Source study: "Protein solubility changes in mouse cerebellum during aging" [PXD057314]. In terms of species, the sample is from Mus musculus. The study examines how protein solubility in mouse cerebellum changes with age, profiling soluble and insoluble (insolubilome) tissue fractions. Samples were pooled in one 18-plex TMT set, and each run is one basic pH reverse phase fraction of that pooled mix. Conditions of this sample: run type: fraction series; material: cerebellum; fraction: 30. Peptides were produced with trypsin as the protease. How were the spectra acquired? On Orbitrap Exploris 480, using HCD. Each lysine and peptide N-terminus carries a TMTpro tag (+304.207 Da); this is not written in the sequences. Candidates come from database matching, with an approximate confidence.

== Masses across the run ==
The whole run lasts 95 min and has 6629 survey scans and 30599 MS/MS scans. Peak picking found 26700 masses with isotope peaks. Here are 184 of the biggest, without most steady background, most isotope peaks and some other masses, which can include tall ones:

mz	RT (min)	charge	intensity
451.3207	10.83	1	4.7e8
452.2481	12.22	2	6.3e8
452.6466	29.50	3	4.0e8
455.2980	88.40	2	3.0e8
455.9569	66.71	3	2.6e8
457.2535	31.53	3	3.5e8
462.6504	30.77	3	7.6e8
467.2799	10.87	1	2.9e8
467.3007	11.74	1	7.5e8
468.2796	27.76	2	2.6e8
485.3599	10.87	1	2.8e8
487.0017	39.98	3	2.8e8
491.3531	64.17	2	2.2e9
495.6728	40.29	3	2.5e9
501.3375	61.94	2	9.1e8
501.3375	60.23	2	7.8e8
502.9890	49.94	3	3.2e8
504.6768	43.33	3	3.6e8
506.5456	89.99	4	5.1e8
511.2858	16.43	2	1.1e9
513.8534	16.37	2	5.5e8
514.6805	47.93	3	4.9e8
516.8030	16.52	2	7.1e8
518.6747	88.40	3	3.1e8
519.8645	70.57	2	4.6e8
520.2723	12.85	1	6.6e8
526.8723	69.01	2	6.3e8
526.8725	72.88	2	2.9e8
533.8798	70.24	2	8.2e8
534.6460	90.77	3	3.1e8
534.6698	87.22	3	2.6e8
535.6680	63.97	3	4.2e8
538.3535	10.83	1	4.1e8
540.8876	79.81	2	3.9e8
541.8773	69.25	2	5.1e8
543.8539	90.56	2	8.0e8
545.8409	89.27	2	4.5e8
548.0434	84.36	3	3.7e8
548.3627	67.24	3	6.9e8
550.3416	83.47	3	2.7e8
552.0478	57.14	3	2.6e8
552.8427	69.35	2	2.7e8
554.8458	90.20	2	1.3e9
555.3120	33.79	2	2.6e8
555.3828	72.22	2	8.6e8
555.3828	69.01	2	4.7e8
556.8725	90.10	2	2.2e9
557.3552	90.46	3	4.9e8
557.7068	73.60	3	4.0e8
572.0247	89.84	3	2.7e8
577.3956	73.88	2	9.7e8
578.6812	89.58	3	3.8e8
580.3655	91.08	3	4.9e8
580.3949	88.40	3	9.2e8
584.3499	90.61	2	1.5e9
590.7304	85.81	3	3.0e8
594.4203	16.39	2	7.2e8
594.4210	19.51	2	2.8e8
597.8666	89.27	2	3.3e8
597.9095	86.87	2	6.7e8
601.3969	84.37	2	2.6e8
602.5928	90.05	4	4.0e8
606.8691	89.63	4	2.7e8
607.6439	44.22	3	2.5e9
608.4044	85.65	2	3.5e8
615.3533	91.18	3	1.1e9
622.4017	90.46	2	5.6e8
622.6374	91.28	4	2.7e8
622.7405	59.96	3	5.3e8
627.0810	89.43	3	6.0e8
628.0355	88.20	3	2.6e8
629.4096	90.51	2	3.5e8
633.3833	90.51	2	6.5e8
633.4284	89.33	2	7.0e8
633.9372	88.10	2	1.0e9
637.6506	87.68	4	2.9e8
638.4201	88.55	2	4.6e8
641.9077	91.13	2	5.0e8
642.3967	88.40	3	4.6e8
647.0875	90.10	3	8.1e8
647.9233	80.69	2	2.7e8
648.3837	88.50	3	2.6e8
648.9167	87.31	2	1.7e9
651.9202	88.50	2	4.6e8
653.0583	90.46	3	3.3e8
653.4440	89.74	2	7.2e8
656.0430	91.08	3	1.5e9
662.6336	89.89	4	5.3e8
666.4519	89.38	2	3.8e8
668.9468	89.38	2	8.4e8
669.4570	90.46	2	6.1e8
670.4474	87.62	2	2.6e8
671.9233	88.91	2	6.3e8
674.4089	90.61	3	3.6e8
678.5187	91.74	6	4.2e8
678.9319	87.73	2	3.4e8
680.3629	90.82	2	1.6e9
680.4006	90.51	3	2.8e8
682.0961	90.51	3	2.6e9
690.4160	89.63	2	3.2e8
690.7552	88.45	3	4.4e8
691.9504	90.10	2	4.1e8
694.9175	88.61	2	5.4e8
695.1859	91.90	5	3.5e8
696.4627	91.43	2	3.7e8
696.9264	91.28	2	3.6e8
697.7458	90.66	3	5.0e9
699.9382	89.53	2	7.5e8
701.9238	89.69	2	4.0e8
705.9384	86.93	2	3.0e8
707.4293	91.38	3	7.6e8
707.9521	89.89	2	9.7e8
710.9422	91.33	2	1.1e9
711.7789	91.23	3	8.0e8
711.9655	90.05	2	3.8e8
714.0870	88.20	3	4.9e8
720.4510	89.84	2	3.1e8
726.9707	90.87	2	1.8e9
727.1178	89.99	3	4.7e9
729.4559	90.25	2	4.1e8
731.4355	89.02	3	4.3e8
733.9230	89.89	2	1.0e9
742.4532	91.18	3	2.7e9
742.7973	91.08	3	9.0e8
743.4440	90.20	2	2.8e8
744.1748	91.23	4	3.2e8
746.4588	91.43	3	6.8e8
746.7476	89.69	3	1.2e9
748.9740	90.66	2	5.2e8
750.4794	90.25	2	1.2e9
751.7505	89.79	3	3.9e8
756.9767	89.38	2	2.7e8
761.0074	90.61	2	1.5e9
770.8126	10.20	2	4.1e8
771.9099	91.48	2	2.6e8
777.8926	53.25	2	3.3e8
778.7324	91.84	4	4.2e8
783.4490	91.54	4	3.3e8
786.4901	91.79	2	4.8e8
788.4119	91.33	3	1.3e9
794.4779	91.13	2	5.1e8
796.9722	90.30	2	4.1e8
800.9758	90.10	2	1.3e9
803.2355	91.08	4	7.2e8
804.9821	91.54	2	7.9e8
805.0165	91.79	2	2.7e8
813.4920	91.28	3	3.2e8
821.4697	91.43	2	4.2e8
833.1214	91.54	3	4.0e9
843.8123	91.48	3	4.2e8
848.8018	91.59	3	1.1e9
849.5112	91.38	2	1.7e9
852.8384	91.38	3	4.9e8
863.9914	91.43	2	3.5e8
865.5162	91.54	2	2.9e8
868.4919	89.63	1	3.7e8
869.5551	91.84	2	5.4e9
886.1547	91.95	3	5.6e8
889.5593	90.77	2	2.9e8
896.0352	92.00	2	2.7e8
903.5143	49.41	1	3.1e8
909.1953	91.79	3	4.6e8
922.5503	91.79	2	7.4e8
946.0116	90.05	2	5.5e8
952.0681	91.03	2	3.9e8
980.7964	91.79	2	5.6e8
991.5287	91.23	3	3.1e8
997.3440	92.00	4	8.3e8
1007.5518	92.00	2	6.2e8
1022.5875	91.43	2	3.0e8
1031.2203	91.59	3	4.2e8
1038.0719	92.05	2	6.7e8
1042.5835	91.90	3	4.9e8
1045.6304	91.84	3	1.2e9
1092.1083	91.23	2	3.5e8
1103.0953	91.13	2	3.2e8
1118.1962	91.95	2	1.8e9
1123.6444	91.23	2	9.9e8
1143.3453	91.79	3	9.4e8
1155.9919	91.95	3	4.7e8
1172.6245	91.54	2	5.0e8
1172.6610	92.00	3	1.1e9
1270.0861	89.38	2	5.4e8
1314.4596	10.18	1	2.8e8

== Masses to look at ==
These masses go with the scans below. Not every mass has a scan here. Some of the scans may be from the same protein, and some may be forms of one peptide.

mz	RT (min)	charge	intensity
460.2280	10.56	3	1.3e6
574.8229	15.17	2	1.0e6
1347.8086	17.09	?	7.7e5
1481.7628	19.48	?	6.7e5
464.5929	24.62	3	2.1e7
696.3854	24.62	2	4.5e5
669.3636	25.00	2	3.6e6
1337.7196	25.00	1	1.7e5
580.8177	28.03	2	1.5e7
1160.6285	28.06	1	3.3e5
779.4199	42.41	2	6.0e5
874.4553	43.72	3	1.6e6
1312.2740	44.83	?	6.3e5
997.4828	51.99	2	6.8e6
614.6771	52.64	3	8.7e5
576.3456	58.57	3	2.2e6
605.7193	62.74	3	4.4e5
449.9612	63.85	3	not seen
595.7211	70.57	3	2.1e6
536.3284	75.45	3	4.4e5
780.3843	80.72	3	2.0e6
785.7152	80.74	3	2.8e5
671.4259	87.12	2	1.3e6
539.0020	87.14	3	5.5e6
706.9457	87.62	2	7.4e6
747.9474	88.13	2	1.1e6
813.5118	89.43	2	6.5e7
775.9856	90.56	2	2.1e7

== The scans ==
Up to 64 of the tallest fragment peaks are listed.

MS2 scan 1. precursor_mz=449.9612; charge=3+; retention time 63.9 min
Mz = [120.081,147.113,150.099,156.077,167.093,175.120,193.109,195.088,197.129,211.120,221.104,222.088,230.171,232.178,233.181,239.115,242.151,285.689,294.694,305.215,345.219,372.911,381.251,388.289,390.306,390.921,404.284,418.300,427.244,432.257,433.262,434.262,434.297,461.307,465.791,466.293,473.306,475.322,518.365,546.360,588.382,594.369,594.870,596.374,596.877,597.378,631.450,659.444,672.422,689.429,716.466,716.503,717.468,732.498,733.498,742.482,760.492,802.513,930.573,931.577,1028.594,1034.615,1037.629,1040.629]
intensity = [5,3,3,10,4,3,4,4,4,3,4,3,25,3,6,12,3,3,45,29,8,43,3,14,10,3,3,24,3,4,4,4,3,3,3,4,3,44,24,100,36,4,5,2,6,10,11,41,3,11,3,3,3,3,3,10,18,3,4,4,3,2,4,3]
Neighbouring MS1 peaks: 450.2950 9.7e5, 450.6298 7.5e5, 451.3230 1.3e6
Explained peaks: b3 at 546.360 | y2^2+ at 294.694 | b2 at 475.322 | b4 at 659.444 | y2 at 588.382 | tag ion at 305.215 | b1 at 418.300 | a3 at 518.365 | b5 at 760.492 | internal-TH at 239.115 | a4 at 631.450 | y3 at 689.429 | b5-H2O at 742.482 | a1 at 390.306 | y3^2+ at 345.219 | y6 13C at 931.577 | y6 at 930.573 | internal-TH-H2O at 221.104 | y4 at 802.513 | y1-NH3 at 434.297 | internal-TH-CO at 211.120 | a5 at 732.498 | internal-GAL at 242.151 | y6^2+ at 465.791
Best hit: IGALTHK
Reliability: good, 95%
Source protein: Hydroxyacylglutathione hydrolase, mitochondrial (Hagh, Q99KB8)

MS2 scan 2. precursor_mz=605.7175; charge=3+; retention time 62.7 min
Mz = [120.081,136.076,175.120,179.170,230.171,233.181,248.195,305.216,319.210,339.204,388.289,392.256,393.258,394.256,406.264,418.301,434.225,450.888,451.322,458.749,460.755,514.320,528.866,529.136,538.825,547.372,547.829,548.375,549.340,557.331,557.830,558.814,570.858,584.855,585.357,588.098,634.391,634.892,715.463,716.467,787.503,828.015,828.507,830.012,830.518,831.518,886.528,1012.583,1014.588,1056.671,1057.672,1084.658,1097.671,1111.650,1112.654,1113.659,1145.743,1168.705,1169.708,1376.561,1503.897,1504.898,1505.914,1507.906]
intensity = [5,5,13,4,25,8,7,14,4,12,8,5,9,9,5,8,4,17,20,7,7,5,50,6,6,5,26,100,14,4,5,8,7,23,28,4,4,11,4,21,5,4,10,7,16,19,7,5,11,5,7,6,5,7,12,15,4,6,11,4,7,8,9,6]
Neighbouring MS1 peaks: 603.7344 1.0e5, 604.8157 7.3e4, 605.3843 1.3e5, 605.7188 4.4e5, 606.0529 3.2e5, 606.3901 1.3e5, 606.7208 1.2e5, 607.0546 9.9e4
Explained peaks: y2 at 548.375 | b6^2+ 13C at 585.357 | b6^2+ at 584.855 | y1 at 451.322 | b5^2+ at 549.340 | tag ion at 305.216 | internal-AAVP at 339.204 | b6 at 1168.705 | b5 at 1097.671 | b1 at 406.264 | b7^2+ at 634.391
Best hit: TKGMAAVPK
Reliability: good, 95%
Source protein: Glutamate decarboxylase 1 (Gad1, P48318)

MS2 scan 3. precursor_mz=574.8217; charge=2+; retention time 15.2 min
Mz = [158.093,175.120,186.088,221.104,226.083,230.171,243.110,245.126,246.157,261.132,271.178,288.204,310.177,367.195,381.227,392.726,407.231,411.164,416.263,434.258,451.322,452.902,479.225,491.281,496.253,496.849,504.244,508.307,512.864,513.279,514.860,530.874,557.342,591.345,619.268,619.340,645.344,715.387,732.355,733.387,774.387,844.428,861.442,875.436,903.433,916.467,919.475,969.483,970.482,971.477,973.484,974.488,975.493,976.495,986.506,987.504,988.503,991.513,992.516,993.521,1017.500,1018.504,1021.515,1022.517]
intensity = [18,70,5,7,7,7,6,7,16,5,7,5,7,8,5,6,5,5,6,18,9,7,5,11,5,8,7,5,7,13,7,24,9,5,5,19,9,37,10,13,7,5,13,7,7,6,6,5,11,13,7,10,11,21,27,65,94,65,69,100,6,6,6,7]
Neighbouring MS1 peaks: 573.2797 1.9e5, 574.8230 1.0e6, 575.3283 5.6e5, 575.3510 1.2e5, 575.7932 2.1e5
Explained peaks: y1 at 175.120 | y6 at 715.387 | b3 at 619.340 | y1-NH3 at 158.093 | b1 at 434.258 | b4 at 733.387 | b5 at 861.442 | y4-NH3 at 513.279 | b2 at 491.281 | y2-NH3 at 271.178 | y3 at 416.263 | a3 at 591.345 | y2 at 288.204
Best hit: EGQNQLR
Reliability: firm, 99%
Source protein: Amyloid beta precursor protein binding family B member 1 (Apbb1, Q9QXJ1)

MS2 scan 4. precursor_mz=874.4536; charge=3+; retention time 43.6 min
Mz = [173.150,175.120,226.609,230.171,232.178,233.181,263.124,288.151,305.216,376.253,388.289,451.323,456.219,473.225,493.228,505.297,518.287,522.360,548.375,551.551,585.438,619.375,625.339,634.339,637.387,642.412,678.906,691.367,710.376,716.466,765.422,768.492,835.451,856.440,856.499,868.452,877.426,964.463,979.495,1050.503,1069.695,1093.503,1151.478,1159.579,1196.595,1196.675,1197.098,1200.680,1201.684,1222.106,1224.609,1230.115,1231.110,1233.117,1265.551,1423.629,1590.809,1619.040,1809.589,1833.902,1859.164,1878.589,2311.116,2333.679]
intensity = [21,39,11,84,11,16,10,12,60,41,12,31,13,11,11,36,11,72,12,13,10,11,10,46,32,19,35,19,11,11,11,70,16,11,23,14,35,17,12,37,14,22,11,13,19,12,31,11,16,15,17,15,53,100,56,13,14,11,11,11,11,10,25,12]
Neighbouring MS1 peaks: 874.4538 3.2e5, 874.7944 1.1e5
Explained peaks: y2 at 522.360 | tag ion at 305.216 | b10 at 1265.551 | b3 at 634.339 | b1 at 376.253 | b15^2+ at 1050.503 | b2 at 505.297 | b6 at 877.426 | y7^2+ at 678.906 | y3 at 637.387 | y1 at 451.323 | b8 at 1093.503 | b4 at 691.367 | b7 at 964.463 | parent-H2O^3+ at 868.452 | y4 at 1069.695 | b12 at 1423.629 | y3-H2O at 619.375
Best hit: AEEGGESEGDASEKDAK
Reliability: firm, 99%
Source protein: 17S U2 SnRNP complex component HTATSF1 (Htatsf1, Q8BGC0)

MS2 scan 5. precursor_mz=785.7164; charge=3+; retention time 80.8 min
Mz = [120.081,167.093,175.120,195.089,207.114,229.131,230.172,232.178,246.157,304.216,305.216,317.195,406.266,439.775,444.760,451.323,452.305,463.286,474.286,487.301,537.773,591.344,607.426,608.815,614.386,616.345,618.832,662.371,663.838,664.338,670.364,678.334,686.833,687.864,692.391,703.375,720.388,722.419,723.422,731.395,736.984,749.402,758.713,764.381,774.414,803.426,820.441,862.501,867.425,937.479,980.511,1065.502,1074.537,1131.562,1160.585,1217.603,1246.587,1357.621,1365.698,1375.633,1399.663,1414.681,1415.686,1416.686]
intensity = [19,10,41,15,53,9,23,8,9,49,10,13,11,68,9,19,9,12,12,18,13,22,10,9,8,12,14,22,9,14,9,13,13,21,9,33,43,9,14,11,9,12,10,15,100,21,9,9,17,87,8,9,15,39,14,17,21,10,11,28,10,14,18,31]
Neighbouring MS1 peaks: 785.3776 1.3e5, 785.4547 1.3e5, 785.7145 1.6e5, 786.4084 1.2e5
Explained peaks: y8 at 774.414 | y9 at 937.479 | b4 at 720.388 | y1 at 175.120 | y11 at 1131.562 | y7 at 703.375 | y13 at 1375.633 | b3 at 591.344 | b5-CH4SO at 803.426 | y12 at 1246.587 | y5 at 487.301 | b9-CH4SO at 1217.603 | b5 at 867.425 | parent-CH4SO^3+ at 764.381 | internal-GH at 195.089 | y10 at 1074.537 | b8-CH4SO at 1160.585 | y3 at 317.195 | y10^2+ at 537.773 | b2 at 463.286 | y6 at 616.345 | b1 at 406.266 | internal-GH-CO at 167.093 | tag ion at 305.216 | y13-H2O at 1357.621 | y2-NH3 at 229.131 | a4 at 692.391 | y2 at 246.157 | b6 at 980.511
Best hit: TGQEM(+15.99)IEDGHYASEAVAAR
Reliability: firm, 99%
Source protein: Spectrin alpha chain, erythrocytic 1 (Spta1, P08032)

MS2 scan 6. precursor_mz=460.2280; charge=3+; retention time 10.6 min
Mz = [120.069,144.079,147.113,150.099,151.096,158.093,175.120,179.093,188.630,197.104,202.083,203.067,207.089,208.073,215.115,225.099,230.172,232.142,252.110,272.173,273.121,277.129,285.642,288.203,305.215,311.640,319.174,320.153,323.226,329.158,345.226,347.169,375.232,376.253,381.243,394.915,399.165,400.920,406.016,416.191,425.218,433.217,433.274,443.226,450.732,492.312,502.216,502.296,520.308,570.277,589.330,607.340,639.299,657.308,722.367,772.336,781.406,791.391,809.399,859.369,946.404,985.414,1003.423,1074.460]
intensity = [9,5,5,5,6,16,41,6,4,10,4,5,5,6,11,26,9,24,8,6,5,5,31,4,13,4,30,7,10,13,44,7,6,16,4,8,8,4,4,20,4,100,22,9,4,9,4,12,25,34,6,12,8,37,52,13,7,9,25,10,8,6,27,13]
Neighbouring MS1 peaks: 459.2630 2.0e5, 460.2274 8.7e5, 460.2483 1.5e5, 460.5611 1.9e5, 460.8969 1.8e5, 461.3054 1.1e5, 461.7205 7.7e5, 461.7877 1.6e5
Explained peaks: y4 at 433.217 | b5 at 722.367 | y1 at 175.120 | y6 at 657.308 | y5 at 570.277 | y5^2+ at 285.642 | y3 at 319.174 | y10 at 1003.423 | internal-SH at 225.099 | b3 at 520.308 | b6 at 809.399 | y2 at 232.142 | b2 at 433.274 | y4-NH3 at 416.191 | y1-NH3 at 158.093 | b1 at 376.253 | y7 at 772.336 | y6^2+ at 329.158 | tag ion at 305.215 | b4 at 607.340 | b3-H2O at 502.296 | y2-NH3 at 215.115 | y8 at 859.369 | internal-SH-CO at 197.104 | a3 at 492.312 | b6-H2O at 791.391 | internal-HN at 252.110 | y6-H2O at 639.299 | y9 at 946.404 | a6 at 781.406 | y6-H2O^2+ at 320.153 | y10-H2O at 985.414 | b4-H2O at 589.330 | internal-SH-H2O at 207.089 | internal-SD at 203.067 | y5-NH3^2+ at 277.129 | y10^2+ at 502.216 | internal-NS at 202.083
Best hit: AGSSDSHNSGR
Reliability: firm, 99%
Source protein: Trinucleotide repeat-containing gene 6B protein (Tnrc6b, Q8BKI2)

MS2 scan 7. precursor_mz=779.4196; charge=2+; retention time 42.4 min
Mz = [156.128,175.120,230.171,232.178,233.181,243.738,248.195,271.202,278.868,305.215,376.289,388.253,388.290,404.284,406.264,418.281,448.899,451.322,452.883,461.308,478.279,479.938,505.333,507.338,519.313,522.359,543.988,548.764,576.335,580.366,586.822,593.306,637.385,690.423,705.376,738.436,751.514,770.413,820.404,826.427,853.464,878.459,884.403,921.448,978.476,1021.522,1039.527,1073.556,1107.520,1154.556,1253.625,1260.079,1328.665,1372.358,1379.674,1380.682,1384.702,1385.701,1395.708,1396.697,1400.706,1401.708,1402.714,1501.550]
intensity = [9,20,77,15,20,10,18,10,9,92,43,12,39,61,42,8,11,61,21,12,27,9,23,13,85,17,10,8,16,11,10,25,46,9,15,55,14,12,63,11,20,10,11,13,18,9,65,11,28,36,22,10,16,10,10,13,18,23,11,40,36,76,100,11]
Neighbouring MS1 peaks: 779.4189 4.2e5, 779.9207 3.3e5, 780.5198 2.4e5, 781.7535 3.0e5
Explained peaks: tag ion at 305.215 | b2 at 519.313 | y7 at 1039.527 | b5 at 820.404 | y1 at 451.322 | b1 at 404.284 | y4 at 738.436 | y3 at 637.385 | a1 at 376.289 | y8 at 1154.556 | b8 at 1107.520 | y5 at 853.464 | b7 at 978.476 | b3 at 576.335 | b4 at 705.376 | b6 at 921.448 | parent-H2O^2+ at 770.413 | y2 at 580.366 | y7-H2O at 1021.522
Best hit: VDGEDTGEK
Reliability: firm, 99%
Source protein: Probable leucine--tRNA ligase, mitochondrial (Lars2, Q8VDC0)

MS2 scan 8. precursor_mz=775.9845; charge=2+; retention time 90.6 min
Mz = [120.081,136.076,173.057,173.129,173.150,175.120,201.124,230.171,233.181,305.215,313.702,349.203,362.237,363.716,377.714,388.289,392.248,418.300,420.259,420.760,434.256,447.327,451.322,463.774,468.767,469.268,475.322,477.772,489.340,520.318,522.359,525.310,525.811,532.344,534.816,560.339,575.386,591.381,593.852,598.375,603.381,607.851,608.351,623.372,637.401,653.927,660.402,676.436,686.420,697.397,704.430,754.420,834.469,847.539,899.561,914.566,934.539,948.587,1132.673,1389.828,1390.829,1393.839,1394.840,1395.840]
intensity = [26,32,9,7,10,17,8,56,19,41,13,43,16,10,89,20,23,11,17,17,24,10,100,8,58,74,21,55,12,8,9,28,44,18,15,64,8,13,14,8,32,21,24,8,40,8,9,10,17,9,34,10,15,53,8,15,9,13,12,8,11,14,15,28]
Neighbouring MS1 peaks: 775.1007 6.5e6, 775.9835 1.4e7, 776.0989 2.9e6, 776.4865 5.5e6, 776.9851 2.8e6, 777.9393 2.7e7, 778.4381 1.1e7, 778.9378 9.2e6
Explained peaks: y1 at 451.322 | y4 at 847.539 | tag ion at 305.215 | y2 at 637.401 | b4 at 704.430 | b3 at 603.381 | b2 at 475.322 | b4-H2O at 686.420 | b1 at 362.237 | b6 at 914.566 | y5 at 948.587 | a2 at 447.327 | a4 at 676.436 | a3 at 575.386
Best hit: GLQTPIWK
Reliability: firm, 99%
Source protein: Fucose mutarotase (Fuom, Q8R2K1)

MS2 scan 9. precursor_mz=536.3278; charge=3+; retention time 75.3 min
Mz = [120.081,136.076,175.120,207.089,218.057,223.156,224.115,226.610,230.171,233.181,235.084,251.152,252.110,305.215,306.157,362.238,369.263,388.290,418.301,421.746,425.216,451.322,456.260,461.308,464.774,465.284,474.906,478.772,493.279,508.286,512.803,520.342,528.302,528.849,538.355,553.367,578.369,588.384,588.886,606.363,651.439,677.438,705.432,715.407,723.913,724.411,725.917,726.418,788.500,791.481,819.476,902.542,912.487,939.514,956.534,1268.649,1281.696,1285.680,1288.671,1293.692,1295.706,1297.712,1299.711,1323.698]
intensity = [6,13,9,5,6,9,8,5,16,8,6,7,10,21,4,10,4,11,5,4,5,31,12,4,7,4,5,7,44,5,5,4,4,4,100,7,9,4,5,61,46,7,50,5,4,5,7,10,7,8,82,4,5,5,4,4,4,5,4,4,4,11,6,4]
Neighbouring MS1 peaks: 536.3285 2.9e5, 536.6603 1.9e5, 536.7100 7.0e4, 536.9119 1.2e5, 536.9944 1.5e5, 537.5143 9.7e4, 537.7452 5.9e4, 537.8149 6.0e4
Explained peaks: y2 at 538.355 | b5 at 819.476 | b3 at 606.363 | b4 at 705.432 | y3 at 651.439 | b2 at 493.279 | y1 at 451.322 | tag ion at 305.215 | b1 at 362.238 | internal-NH at 252.110 | internal-HL-CO at 223.156 | a3 at 578.369 | internal-NH-CO at 224.115 | a5 at 791.481 | internal-HL at 251.152 | a4 at 677.438 | b6^2+ at 478.772 | y4 at 788.500 | b6-NH3 at 939.514 | a2 at 465.284 | y5 at 902.542 | b6 at 956.534 | y2-H2O at 520.342
Best hit: GMLVNHLSK
Reliability: firm, 99%
Source protein: PR domain zinc finger protein 10 (Prdm10, Q3UTQ7)

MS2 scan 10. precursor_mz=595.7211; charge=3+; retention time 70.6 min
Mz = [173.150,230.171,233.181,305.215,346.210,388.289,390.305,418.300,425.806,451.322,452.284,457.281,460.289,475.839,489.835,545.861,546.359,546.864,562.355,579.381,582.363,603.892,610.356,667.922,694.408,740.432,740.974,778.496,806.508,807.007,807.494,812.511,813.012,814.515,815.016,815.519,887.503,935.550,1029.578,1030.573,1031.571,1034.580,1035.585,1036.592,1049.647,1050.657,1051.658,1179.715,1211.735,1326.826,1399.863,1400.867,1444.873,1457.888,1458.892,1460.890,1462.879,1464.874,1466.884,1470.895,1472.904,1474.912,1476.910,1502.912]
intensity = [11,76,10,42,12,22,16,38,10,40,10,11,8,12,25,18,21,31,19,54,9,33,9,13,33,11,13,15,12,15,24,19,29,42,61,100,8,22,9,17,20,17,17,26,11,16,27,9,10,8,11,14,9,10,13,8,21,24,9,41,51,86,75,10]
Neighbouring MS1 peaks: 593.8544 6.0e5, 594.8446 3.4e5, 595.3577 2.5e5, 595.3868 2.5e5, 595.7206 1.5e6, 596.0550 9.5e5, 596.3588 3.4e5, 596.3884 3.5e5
Explained peaks: y2 at 579.381 | tag ion at 305.215 | y1 at 451.322 | b1 at 418.300 | y3 at 694.408 | b5^2+ at 603.892 | b3^2+ at 489.835 | y4 at 807.494 | y5 at 935.550 | y2-NH3 at 562.355 | a1 at 390.305 | b6^2+ at 667.922 | b2^2+ at 425.806
Best hit: LKQLDQK
Reliability: firm, 99%
Source protein: Protein PRRC2B (Prrc2b, Q7TPM1)

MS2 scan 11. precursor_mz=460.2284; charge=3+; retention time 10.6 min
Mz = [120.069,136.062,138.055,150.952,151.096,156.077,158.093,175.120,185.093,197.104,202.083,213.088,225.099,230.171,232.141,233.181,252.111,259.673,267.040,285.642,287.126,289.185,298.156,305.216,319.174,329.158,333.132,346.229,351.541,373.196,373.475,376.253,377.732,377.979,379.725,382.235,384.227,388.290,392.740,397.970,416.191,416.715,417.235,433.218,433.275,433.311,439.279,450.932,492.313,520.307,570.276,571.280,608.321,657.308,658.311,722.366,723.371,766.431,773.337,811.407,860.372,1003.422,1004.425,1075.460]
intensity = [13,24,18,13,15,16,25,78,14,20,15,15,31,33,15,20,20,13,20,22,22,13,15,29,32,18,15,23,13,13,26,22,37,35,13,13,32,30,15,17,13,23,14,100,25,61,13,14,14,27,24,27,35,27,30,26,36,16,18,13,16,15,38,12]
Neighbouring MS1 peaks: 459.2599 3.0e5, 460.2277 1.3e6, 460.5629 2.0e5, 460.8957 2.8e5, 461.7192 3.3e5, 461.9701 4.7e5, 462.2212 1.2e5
The same precursor as scan 6 and at about the same time. Shared peaks include scan 6's y2, y3, y4, y5, y5^2+, y6, y6^2+ and y10.
Explained peaks: y4 at 433.218 | y1 at 175.120 | y3 at 319.174 | tag ion at 305.216 | y6 at 657.308 | b3 at 520.307 | b5 at 722.366 | y1-NH3 at 158.093 | b2 at 433.275 | y5 at 570.276 | b1 at 376.253 | y8^3+ at 287.126 | y5^2+ at 285.642 | y6^2+ at 329.158 | y2 at 232.141 | y10 at 1003.422 | a3 at 492.313 | y4-NH3 at 416.191
Best hit: AGSSDSHNSGR
Reliability: firm, 99%
Source protein: Trinucleotide repeat-containing gene 6B protein (Tnrc6b, Q8BKI2)

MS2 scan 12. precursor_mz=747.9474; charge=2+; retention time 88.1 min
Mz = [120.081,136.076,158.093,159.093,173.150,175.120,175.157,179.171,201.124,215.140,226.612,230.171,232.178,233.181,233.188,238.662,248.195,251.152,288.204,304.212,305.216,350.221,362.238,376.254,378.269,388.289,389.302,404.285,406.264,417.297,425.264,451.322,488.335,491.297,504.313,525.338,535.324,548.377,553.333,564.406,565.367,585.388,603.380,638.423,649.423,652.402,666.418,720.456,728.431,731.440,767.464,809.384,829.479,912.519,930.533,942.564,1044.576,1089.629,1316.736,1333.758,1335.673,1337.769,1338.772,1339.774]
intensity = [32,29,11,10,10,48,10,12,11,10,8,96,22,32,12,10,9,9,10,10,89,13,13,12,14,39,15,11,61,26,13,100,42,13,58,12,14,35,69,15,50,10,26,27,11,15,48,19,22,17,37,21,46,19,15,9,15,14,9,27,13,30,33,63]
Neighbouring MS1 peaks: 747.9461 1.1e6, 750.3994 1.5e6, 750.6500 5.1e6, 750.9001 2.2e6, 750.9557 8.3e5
Explained peaks: y1 at 451.322 | tag ion at 305.216 | b2 at 553.333 | b1 at 406.264 | y2 at 565.367 | b3 at 666.418 | y4 at 829.479 | b4 at 767.464 | immonium F at 120.081 | immonium Y at 136.076 | a3 at 638.423 | y3 at 728.431 | b5-H2O at 912.519 | b6 at 1044.576 | b5 at 930.533 | b2-H2O at 535.324 | y6 at 1089.629 | a1 at 378.269 | a2 at 525.338 | y5 at 942.564
Best hit: TFITYNK
Reliability: firm, 99%
Source protein: VPS10 domain-containing receptor SorCS1 (Sorcs1, Q9JLC4)

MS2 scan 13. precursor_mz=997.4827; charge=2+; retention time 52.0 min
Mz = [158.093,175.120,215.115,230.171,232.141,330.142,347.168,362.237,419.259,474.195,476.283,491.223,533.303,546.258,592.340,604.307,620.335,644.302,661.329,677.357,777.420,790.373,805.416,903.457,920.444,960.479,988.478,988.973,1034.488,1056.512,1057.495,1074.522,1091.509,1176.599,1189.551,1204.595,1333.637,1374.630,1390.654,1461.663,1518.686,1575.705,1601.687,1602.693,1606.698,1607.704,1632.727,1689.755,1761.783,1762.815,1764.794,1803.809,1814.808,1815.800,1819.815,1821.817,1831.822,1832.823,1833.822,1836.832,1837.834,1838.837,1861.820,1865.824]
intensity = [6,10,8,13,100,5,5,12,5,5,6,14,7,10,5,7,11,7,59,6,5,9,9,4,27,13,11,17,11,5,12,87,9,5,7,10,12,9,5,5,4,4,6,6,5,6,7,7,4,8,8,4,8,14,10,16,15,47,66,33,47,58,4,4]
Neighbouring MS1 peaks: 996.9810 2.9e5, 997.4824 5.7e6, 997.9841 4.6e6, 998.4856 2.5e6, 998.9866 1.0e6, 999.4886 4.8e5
Explained peaks: y2 at 232.141 | y11 at 1074.522 | y7 at 661.329 | b8 at 920.444 | parent-NH3^2+ at 988.973 | y5 at 491.223 | y10 at 960.479 | y11-NH3 at 1057.495 | b1 at 362.237 | b12 at 1333.637 | b9 at 1034.488 | b5 at 620.335 | parent-H2O^2+ at 988.478 | y1 at 175.120 | b11 at 1204.595 | y14 at 1374.630 | b10 at 1091.509 | b7 at 805.416 | y8 at 790.373 | b17 at 1762.815 | y2-NH3 at 215.115 | y6 at 604.307 | b4 at 533.303 | y12 at 1189.551 | y18 at 1632.727 | y7-NH3 at 644.302 | y1-NH3 at 158.093 | b6 at 677.357 | b3 at 476.283 | y15 at 1461.663 | b13 at 1390.654 | a5 at 592.340 | b2 at 419.259 | y5-NH3 at 474.195 | y3 at 347.168 | y3-NH3 at 330.142 | y11-H2O at 1056.512 | a11 at 1176.599 | a7 at 777.420 | y17 at 1575.705 | y9 at 903.457 | y16 at 1518.686
Best hit: GGGGSGQDNGLEGLGSDGR
Reliability: firm, 99%
Source protein: U1 small nuclear ribonucleoprotein 70 kDa (Snrnp70, Q62376)

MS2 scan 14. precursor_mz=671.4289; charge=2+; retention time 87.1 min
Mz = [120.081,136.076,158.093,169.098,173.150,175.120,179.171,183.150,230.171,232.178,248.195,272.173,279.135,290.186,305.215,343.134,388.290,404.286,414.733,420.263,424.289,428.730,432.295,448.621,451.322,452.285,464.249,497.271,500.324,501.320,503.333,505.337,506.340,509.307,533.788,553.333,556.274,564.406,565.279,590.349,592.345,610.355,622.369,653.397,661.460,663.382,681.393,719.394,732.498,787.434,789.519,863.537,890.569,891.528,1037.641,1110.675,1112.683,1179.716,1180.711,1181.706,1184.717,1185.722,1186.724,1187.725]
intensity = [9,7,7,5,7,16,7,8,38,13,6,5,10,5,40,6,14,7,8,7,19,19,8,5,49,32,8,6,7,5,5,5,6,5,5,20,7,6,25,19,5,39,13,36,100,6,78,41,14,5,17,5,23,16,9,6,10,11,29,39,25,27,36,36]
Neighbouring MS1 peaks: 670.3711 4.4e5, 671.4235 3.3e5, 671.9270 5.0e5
Explained peaks: y3 at 661.460 | b4 at 681.393 | y1 at 451.322 | tag ion at 305.215 | b3 at 610.355 | a4 at 653.397 | b1 at 452.285 | y6 at 890.569 | b2 at 553.333 | a1 at 424.289 | y5 at 789.519 | b6 at 891.528 | y4 at 732.498 | immonium F at 120.081 | b4-H2O at 663.382 | y2 at 564.406 | b3-H2O at 592.345 | a6 at 863.537
Best hit: FTGAPLK
Reliability: firm, 99%
Source protein: Metaxin-1 (Mtx1, P47802)

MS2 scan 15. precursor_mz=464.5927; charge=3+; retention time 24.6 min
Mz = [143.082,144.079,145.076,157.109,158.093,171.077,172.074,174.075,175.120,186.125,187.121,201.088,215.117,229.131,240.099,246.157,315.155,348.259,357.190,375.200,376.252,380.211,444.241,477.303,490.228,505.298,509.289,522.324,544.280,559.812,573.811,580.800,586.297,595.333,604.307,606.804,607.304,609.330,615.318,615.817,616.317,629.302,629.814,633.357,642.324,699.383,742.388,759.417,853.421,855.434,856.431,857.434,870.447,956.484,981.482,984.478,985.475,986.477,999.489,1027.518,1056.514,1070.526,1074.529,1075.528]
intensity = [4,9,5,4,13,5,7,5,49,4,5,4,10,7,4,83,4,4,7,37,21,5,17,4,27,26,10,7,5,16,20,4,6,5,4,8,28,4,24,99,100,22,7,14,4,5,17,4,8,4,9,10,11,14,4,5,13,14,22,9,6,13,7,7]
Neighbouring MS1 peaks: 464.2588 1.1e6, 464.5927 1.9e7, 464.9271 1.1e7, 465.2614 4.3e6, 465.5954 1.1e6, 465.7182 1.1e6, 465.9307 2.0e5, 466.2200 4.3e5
Explained peaks: y2 at 246.157 | y1 at 175.120 | y3 at 375.200 | y4 at 490.228 | b2 at 505.298 | y5-NH3 at 629.302 | y8-NH3 at 999.489 | b1 at 376.252 | b7^2+ at 573.811 | y7^2+ at 444.241 | y6-NH3 at 742.388 | b3 at 633.357 | y1-NH3 at 158.093 | y7-NH3 at 870.447 | b6^2+ at 509.289 | y2-NH3 at 229.131 | y3-H2O at 357.190 | y6^2+ at 380.211 | y6 at 759.417 | a1 at 348.259 | y1-H2O at 157.109 | b8^2+ at 609.330 | internal-EA at 201.088 | y5-NH3^2+ at 315.155 | a2 at 477.303
Best hit: AEQLRDEAR
Reliability: firm, 99%
Source protein: Laminin subunit beta-2 (Lamb2, Q61292)

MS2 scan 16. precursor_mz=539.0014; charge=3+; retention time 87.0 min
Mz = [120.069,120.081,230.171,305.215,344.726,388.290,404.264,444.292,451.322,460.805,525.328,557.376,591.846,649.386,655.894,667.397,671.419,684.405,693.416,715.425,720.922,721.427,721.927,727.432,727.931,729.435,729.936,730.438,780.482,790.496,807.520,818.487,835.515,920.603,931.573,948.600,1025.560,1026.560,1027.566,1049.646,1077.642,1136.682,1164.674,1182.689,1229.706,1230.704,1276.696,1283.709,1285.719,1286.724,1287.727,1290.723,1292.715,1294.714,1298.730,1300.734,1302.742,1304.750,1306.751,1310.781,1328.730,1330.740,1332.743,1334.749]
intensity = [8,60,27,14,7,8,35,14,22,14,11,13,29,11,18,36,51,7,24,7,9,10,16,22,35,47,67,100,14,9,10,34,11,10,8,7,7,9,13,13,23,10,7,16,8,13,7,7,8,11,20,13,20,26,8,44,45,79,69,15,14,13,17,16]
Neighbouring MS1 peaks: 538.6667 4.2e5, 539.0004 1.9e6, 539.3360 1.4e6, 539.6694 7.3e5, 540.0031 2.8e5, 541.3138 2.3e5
Explained peaks: immonium F at 120.081 | b3-NH3 at 671.419 | y3 at 667.397 | b4-NH3 at 818.487 | b6 at 1077.642 | y1 at 451.322 | tag ion at 305.215 | y4 at 780.482 | a6 at 1049.646 | b2-NH3 at 557.376 | b4 at 835.515 | y3-H2O at 649.386 | a7 at 1136.682 | a4 at 807.520 | a5 at 920.603 | b5-NH3 at 931.573 | b7 at 1164.674 | b5 at 948.600 | b3^2+ at 344.726
Best hit: RLNFLESK
Reliability: firm, 99%
Source protein: AMP deaminase 3 (Ampd3, O08739)

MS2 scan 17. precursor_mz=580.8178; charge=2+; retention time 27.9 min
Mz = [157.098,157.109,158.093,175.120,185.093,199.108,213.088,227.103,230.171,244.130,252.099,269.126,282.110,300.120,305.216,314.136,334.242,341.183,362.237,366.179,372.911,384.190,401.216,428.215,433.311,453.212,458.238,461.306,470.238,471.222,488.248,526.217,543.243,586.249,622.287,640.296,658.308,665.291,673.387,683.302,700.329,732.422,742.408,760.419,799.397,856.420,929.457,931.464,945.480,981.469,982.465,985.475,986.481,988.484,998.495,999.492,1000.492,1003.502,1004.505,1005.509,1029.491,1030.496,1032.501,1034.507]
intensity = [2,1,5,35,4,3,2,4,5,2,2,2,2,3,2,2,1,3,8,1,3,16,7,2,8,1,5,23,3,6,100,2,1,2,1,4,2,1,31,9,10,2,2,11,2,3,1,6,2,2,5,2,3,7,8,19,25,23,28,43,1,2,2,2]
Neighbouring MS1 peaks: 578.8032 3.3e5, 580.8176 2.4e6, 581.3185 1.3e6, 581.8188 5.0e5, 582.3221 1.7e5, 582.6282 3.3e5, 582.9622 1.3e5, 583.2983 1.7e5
Explained peaks: y4 at 488.248 | y1 at 175.120 | b4 at 673.387 | b2 at 461.306 | y3-NH3 at 384.190 | b5 at 760.419 | y6 at 700.329 | y6-NH3 at 683.302 | b1 at 362.237 | a2 at 433.311 | y3 at 401.216 | y4-NH3 at 471.222 | y1-NH3 at 158.093 | internal-PE at 227.103 | internal-SP at 185.093 | internal-PE-CO at 199.108 | y4-H2O at 470.238 | internal-PDS at 300.120 | tag ion at 305.216 | b5-H2O at 742.408 | internal-PD at 213.088 | internal-PDSPE at 526.217 | a5 at 732.422 | internal-SPE at 314.136 | y5-NH3 at 586.249 | internal-SP-CO at 157.098 | internal-PDS-H2O at 282.110 | y7 at 799.397 | a1 at 334.242 | y1-H2O at 157.109
Best hit: GVPDSPER
Reliability: good, 95%
Source protein: Glutamate decarboxylase 1 (Gad1, P48318)

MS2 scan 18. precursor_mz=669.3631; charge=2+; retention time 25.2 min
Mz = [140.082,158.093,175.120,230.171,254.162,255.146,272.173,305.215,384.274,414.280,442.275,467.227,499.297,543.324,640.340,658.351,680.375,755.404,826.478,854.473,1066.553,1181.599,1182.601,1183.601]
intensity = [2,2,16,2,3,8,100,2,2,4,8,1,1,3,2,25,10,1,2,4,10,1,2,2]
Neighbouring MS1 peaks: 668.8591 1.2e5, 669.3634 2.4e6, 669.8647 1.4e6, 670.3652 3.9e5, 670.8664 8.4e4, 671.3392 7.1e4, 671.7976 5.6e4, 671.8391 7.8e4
Explained peaks: y2 at 272.173 | b3 at 658.351 | y1 at 175.120 | y6 at 680.375 | b7 at 1066.553 | y2-NH3 at 255.146 | b1 at 442.275 | a1 at 414.280 | b5 at 854.473 | b2 at 543.324 | y2-H2O at 254.162 | a5 at 826.478 | b3-H2O at 640.340 | y1-NH3 at 158.093 | tag ion at 305.215 | y4-NH3 at 467.227 | b4 at 755.404
Best hit: HTDPVPDPR
Reliability: firm, 99%
Source protein: Sarcoplasmic/endoplasmic reticulum calcium ATPase 2 (Atp2a2, O55143) (or a close relative)

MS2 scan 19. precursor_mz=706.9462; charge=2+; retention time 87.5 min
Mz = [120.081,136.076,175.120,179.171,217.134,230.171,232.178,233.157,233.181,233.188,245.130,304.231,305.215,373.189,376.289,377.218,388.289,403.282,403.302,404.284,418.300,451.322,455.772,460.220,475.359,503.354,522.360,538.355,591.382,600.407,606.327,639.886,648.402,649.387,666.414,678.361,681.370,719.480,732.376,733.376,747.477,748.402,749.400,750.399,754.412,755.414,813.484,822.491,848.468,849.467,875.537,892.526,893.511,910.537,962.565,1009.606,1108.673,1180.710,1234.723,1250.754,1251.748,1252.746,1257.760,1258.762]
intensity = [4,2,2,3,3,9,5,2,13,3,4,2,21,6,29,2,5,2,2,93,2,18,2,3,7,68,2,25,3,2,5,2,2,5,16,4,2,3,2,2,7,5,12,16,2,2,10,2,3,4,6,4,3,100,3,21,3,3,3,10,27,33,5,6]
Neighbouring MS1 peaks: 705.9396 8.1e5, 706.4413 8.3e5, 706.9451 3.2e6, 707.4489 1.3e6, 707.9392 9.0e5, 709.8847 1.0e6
Explained peaks: y5 at 910.537 | b1 at 404.284 | b2 at 503.354 | a1 at 376.289 | y2 at 538.355 | tag ion at 305.215 | y6 at 1009.606 | y1 at 451.322 | y3 at 666.414 | y4 at 813.484 | a2 at 475.359 | b4 at 747.477 | internal-PFQ at 373.189 | b5 at 875.537 | y3-NH3 at 649.387 | internal-PF at 245.130 | y5-H2O at 892.526 | immonium F at 120.081 | a4 at 719.480 | internal-PF-CO at 217.134 | b6 at 962.565 | y5-NH3 at 893.511 | internal-PFQS at 460.220 | y5^2+ at 455.772 | y3-H2O at 648.402 | b3 at 600.407
Best hit: VVPFQSK
Reliability: firm, 99%
Source protein: Guanine nucleotide-binding protein-like 3 (Gnl3, Q8CI11)

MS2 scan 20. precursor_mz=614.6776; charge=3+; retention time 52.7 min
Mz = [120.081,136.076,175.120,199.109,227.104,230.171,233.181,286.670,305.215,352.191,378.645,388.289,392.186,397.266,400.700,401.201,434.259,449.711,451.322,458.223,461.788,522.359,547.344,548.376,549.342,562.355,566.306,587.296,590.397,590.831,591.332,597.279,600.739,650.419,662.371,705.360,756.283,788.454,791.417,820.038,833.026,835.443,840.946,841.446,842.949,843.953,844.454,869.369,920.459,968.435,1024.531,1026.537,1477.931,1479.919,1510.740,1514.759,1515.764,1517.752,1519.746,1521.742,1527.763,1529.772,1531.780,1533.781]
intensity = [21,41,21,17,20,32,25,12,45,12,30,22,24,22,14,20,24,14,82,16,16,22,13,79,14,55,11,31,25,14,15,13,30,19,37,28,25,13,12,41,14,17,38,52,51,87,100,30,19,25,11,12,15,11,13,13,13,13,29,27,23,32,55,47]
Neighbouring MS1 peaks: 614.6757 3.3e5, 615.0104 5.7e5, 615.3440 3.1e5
Explained peaks: y1 at 451.322 | tag ion at 305.215 | b3 at 662.371 | y2-NH3 at 590.397 | b1 at 434.259 | y4^2+ at 397.266 | b5 at 920.459 | y5^2+ at 461.788 | y7^2+ 13C at 591.332 | y7^2+ at 590.831 | b2 at 547.344 | b4 at 791.417
Best hit: ELDEEESVRK
Reliability: good, 90%
Source protein: KIF-binding protein (Kifbp, Q6ZPU9)

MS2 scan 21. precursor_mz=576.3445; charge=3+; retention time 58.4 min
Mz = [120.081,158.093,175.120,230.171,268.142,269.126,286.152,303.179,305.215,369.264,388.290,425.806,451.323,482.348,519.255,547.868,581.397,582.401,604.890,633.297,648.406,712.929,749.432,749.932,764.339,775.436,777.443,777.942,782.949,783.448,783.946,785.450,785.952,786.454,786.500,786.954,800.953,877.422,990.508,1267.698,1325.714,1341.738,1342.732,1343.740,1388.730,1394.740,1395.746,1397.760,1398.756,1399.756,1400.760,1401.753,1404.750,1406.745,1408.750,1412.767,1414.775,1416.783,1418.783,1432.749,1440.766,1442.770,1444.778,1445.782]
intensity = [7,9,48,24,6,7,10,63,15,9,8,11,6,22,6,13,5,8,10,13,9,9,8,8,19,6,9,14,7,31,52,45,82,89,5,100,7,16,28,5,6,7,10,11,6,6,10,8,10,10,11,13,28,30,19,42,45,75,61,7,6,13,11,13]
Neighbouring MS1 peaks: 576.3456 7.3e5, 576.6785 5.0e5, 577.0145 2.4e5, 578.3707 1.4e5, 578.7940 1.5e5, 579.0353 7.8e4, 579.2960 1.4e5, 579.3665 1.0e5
Explained peaks: y2 at 303.179 | y1 at 175.120 | y8 at 990.508 | b3^2+ at 482.348 | y6 at 764.339 | y7 at 877.422 | tag ion at 305.215 | b4^2+ at 547.868 | y5 at 633.297 | b2^2+ at 425.806 | y2-NH3 at 286.152 | b5^2+ at 604.890 | b6^2+ at 648.406 | b7^2+ at 712.929 | b1^2+ at 369.264 | y1-NH3 at 158.093 | y4 at 519.255
Best hit: KLLMNSEQR
Reliability: firm, 99%
Source protein: Guided entry of tail-anchored proteins factor CAMLG (Camlg, P49070)

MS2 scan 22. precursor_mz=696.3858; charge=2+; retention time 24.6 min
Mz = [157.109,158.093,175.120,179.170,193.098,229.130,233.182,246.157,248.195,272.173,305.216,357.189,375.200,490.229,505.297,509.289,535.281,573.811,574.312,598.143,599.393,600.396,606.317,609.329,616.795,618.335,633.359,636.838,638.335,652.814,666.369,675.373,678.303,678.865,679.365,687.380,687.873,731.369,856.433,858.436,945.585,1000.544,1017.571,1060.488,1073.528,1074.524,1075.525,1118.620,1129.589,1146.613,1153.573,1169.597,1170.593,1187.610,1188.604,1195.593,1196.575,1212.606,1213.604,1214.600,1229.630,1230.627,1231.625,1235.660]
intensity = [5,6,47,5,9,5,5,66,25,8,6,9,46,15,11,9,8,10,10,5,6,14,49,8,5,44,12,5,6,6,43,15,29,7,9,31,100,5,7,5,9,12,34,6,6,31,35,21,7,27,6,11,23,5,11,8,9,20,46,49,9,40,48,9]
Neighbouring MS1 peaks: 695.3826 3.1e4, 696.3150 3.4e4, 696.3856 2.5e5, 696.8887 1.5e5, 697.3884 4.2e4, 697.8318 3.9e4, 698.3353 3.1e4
The same neutral mass as scan 15, in a different charge state and at about the same time. Recurring here: that scan's b3, b6^2+, b7^2+, b8^2+, y1, y2, y3 and y4.
Explained peaks: parent-NH3^2+ at 687.873 | y2 at 246.157 | y1 at 175.120 | y3 at 375.200 | b6 at 1017.571 | parent-H2O^2+ at 687.380 | b7 at 1146.613 | a7 at 1118.620 | y4 at 490.229 | b3 at 633.359 | b6-NH3 at 1000.544 | b2 at 505.297 | b7^2+ 13C at 574.312 | b7^2+ at 573.811 | y3-H2O at 357.189 | b6^2+ at 509.289 | b8^2+ at 609.329 | b7-NH3 at 1129.589 | tag ion at 305.216 | y1-NH3 at 158.093 | y1-H2O at 157.109 | y2-NH3 at 229.130
Best hit: AEQLRDEAR
Reliability: firm, 99%
Source protein: Laminin subunit beta-2 (Lamb2, Q61292)

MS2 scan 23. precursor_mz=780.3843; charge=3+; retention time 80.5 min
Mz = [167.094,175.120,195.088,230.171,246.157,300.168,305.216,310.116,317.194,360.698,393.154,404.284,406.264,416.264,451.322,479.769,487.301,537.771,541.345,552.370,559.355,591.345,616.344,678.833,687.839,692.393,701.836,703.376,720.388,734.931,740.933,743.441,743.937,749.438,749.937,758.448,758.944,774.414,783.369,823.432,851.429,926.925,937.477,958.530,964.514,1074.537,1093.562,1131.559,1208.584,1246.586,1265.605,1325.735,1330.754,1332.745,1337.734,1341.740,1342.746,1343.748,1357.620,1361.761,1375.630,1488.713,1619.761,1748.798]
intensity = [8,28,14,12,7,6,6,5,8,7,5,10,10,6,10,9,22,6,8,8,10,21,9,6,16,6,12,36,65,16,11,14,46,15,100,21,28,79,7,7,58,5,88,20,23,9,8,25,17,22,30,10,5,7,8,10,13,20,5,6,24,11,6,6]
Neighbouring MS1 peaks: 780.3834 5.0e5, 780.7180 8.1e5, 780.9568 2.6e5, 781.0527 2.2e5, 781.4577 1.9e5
Relative to scan 5, the neutral mass is about 16.00 Da lighter. Shared peaks include that scan's y7, y8, y9, y10, y10^2+, y11, y12 and y13. Moved by the same mass: that scan's b5 to 851.429, b6 to 964.514.
Explained peaks: y9 at 937.477 | y8 at 774.414 | b4 at 720.388 | b5 at 851.429 | y7 at 703.376 | b9 at 1265.605 | y1 at 175.120 | y11 at 1131.559 | y13 at 1375.630 | b6 at 964.514 | y12 at 1246.586 | y5 at 487.301 | b3 at 591.345 | b8 at 1208.584 | internal-GH at 195.088 | b10^2+ at 701.836 | y14 at 1488.713 | b1 at 406.264 | y10 at 1074.537 | y6 at 616.344 | internal-GH-CO at 167.094 | b7 at 1093.562 | y3 at 317.194 | b11^2+ at 783.369 | a5 at 823.432 | y2 at 246.157 | y4 at 416.264 | a4 at 692.393 | y10^2+ at 537.771 | y3-NH3 at 300.168 | tag ion at 305.216 | y16 at 1748.798 | y15 at 1619.761 | y13-H2O at 1357.620 | b14^2+ at 926.925 | internal-DGH at 310.116
Best hit: TGQEMIEDGHYASEAVAAR
Reliability: firm, 99%
Source protein: Spectrin alpha chain, erythrocytic 1 (Spta1, P08032)

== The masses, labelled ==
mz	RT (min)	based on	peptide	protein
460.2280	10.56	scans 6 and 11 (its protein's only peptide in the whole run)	AGSSDSHNSGR	Tnrc6b (rests on one peptide)
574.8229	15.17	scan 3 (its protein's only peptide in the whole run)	EGQNQLR	Apbb1 (rests on one peptide)
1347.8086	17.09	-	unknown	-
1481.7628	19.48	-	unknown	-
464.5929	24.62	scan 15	AEQLRDEAR	Lamb2
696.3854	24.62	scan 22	AEQLRDEAR	Lamb2
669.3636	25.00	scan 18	HTDPVPDPR	Atp2a2 (or a close relative)
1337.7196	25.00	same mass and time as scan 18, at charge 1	HTDPVPDPR	Atp2a2 (or a close relative)
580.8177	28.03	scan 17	GVPDSPER	Gad1
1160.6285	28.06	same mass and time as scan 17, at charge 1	GVPDSPER	Gad1
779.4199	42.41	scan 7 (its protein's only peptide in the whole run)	VDGEDTGEK	Lars2 (rests on one peptide)
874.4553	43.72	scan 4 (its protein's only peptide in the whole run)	AEEGGESEGDASEKDAK	Htatsf1 (rests on one peptide)
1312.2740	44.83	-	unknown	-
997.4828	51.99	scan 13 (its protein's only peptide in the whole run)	GGGGSGQDNGLEGLGSDGR	Snrnp70 (rests on one peptide)
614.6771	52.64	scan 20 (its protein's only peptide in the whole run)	ELDEEESVRK	Kifbp (rests on one peptide)
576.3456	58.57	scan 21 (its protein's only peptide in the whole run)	KLLMNSEQR	Camlg (rests on one peptide)
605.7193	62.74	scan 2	TKGMAAVPK	Gad1
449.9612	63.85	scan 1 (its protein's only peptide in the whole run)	IGALTHK	Hagh (rests on one peptide)
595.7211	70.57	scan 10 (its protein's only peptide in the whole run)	LKQLDQK	Prrc2b (rests on one peptide)
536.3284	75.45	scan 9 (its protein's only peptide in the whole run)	GMLVNHLSK	Prdm10 (rests on one peptide)
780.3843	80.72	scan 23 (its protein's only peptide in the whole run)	TGQEMIEDGHYASEAVAAR	Spta1 (rests on one peptide)
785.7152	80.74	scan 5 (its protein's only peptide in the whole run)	TGQEM(+15.99)IEDGHYASEAVAAR	Spta1 (rests on one peptide)
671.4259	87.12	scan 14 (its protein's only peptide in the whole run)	FTGAPLK	Mtx1 (rests on one peptide)
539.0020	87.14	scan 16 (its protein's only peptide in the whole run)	RLNFLESK	Ampd3 (rests on one peptide)
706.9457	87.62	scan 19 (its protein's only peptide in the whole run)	VVPFQSK	Gnl3 (rests on one peptide)
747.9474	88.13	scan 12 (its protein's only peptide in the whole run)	TFITYNK	Sorcs1 (rests on one peptide)
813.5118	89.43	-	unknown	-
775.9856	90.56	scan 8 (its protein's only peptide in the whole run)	GLQTPIWK	Fuom (rests on one peptide)

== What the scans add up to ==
- Scans 2 and 17: 2 peptides of Glutamate decarboxylase 1 (Gad1, P48318). These scans cover residues 272-280 and 523-530 of its 593 residues.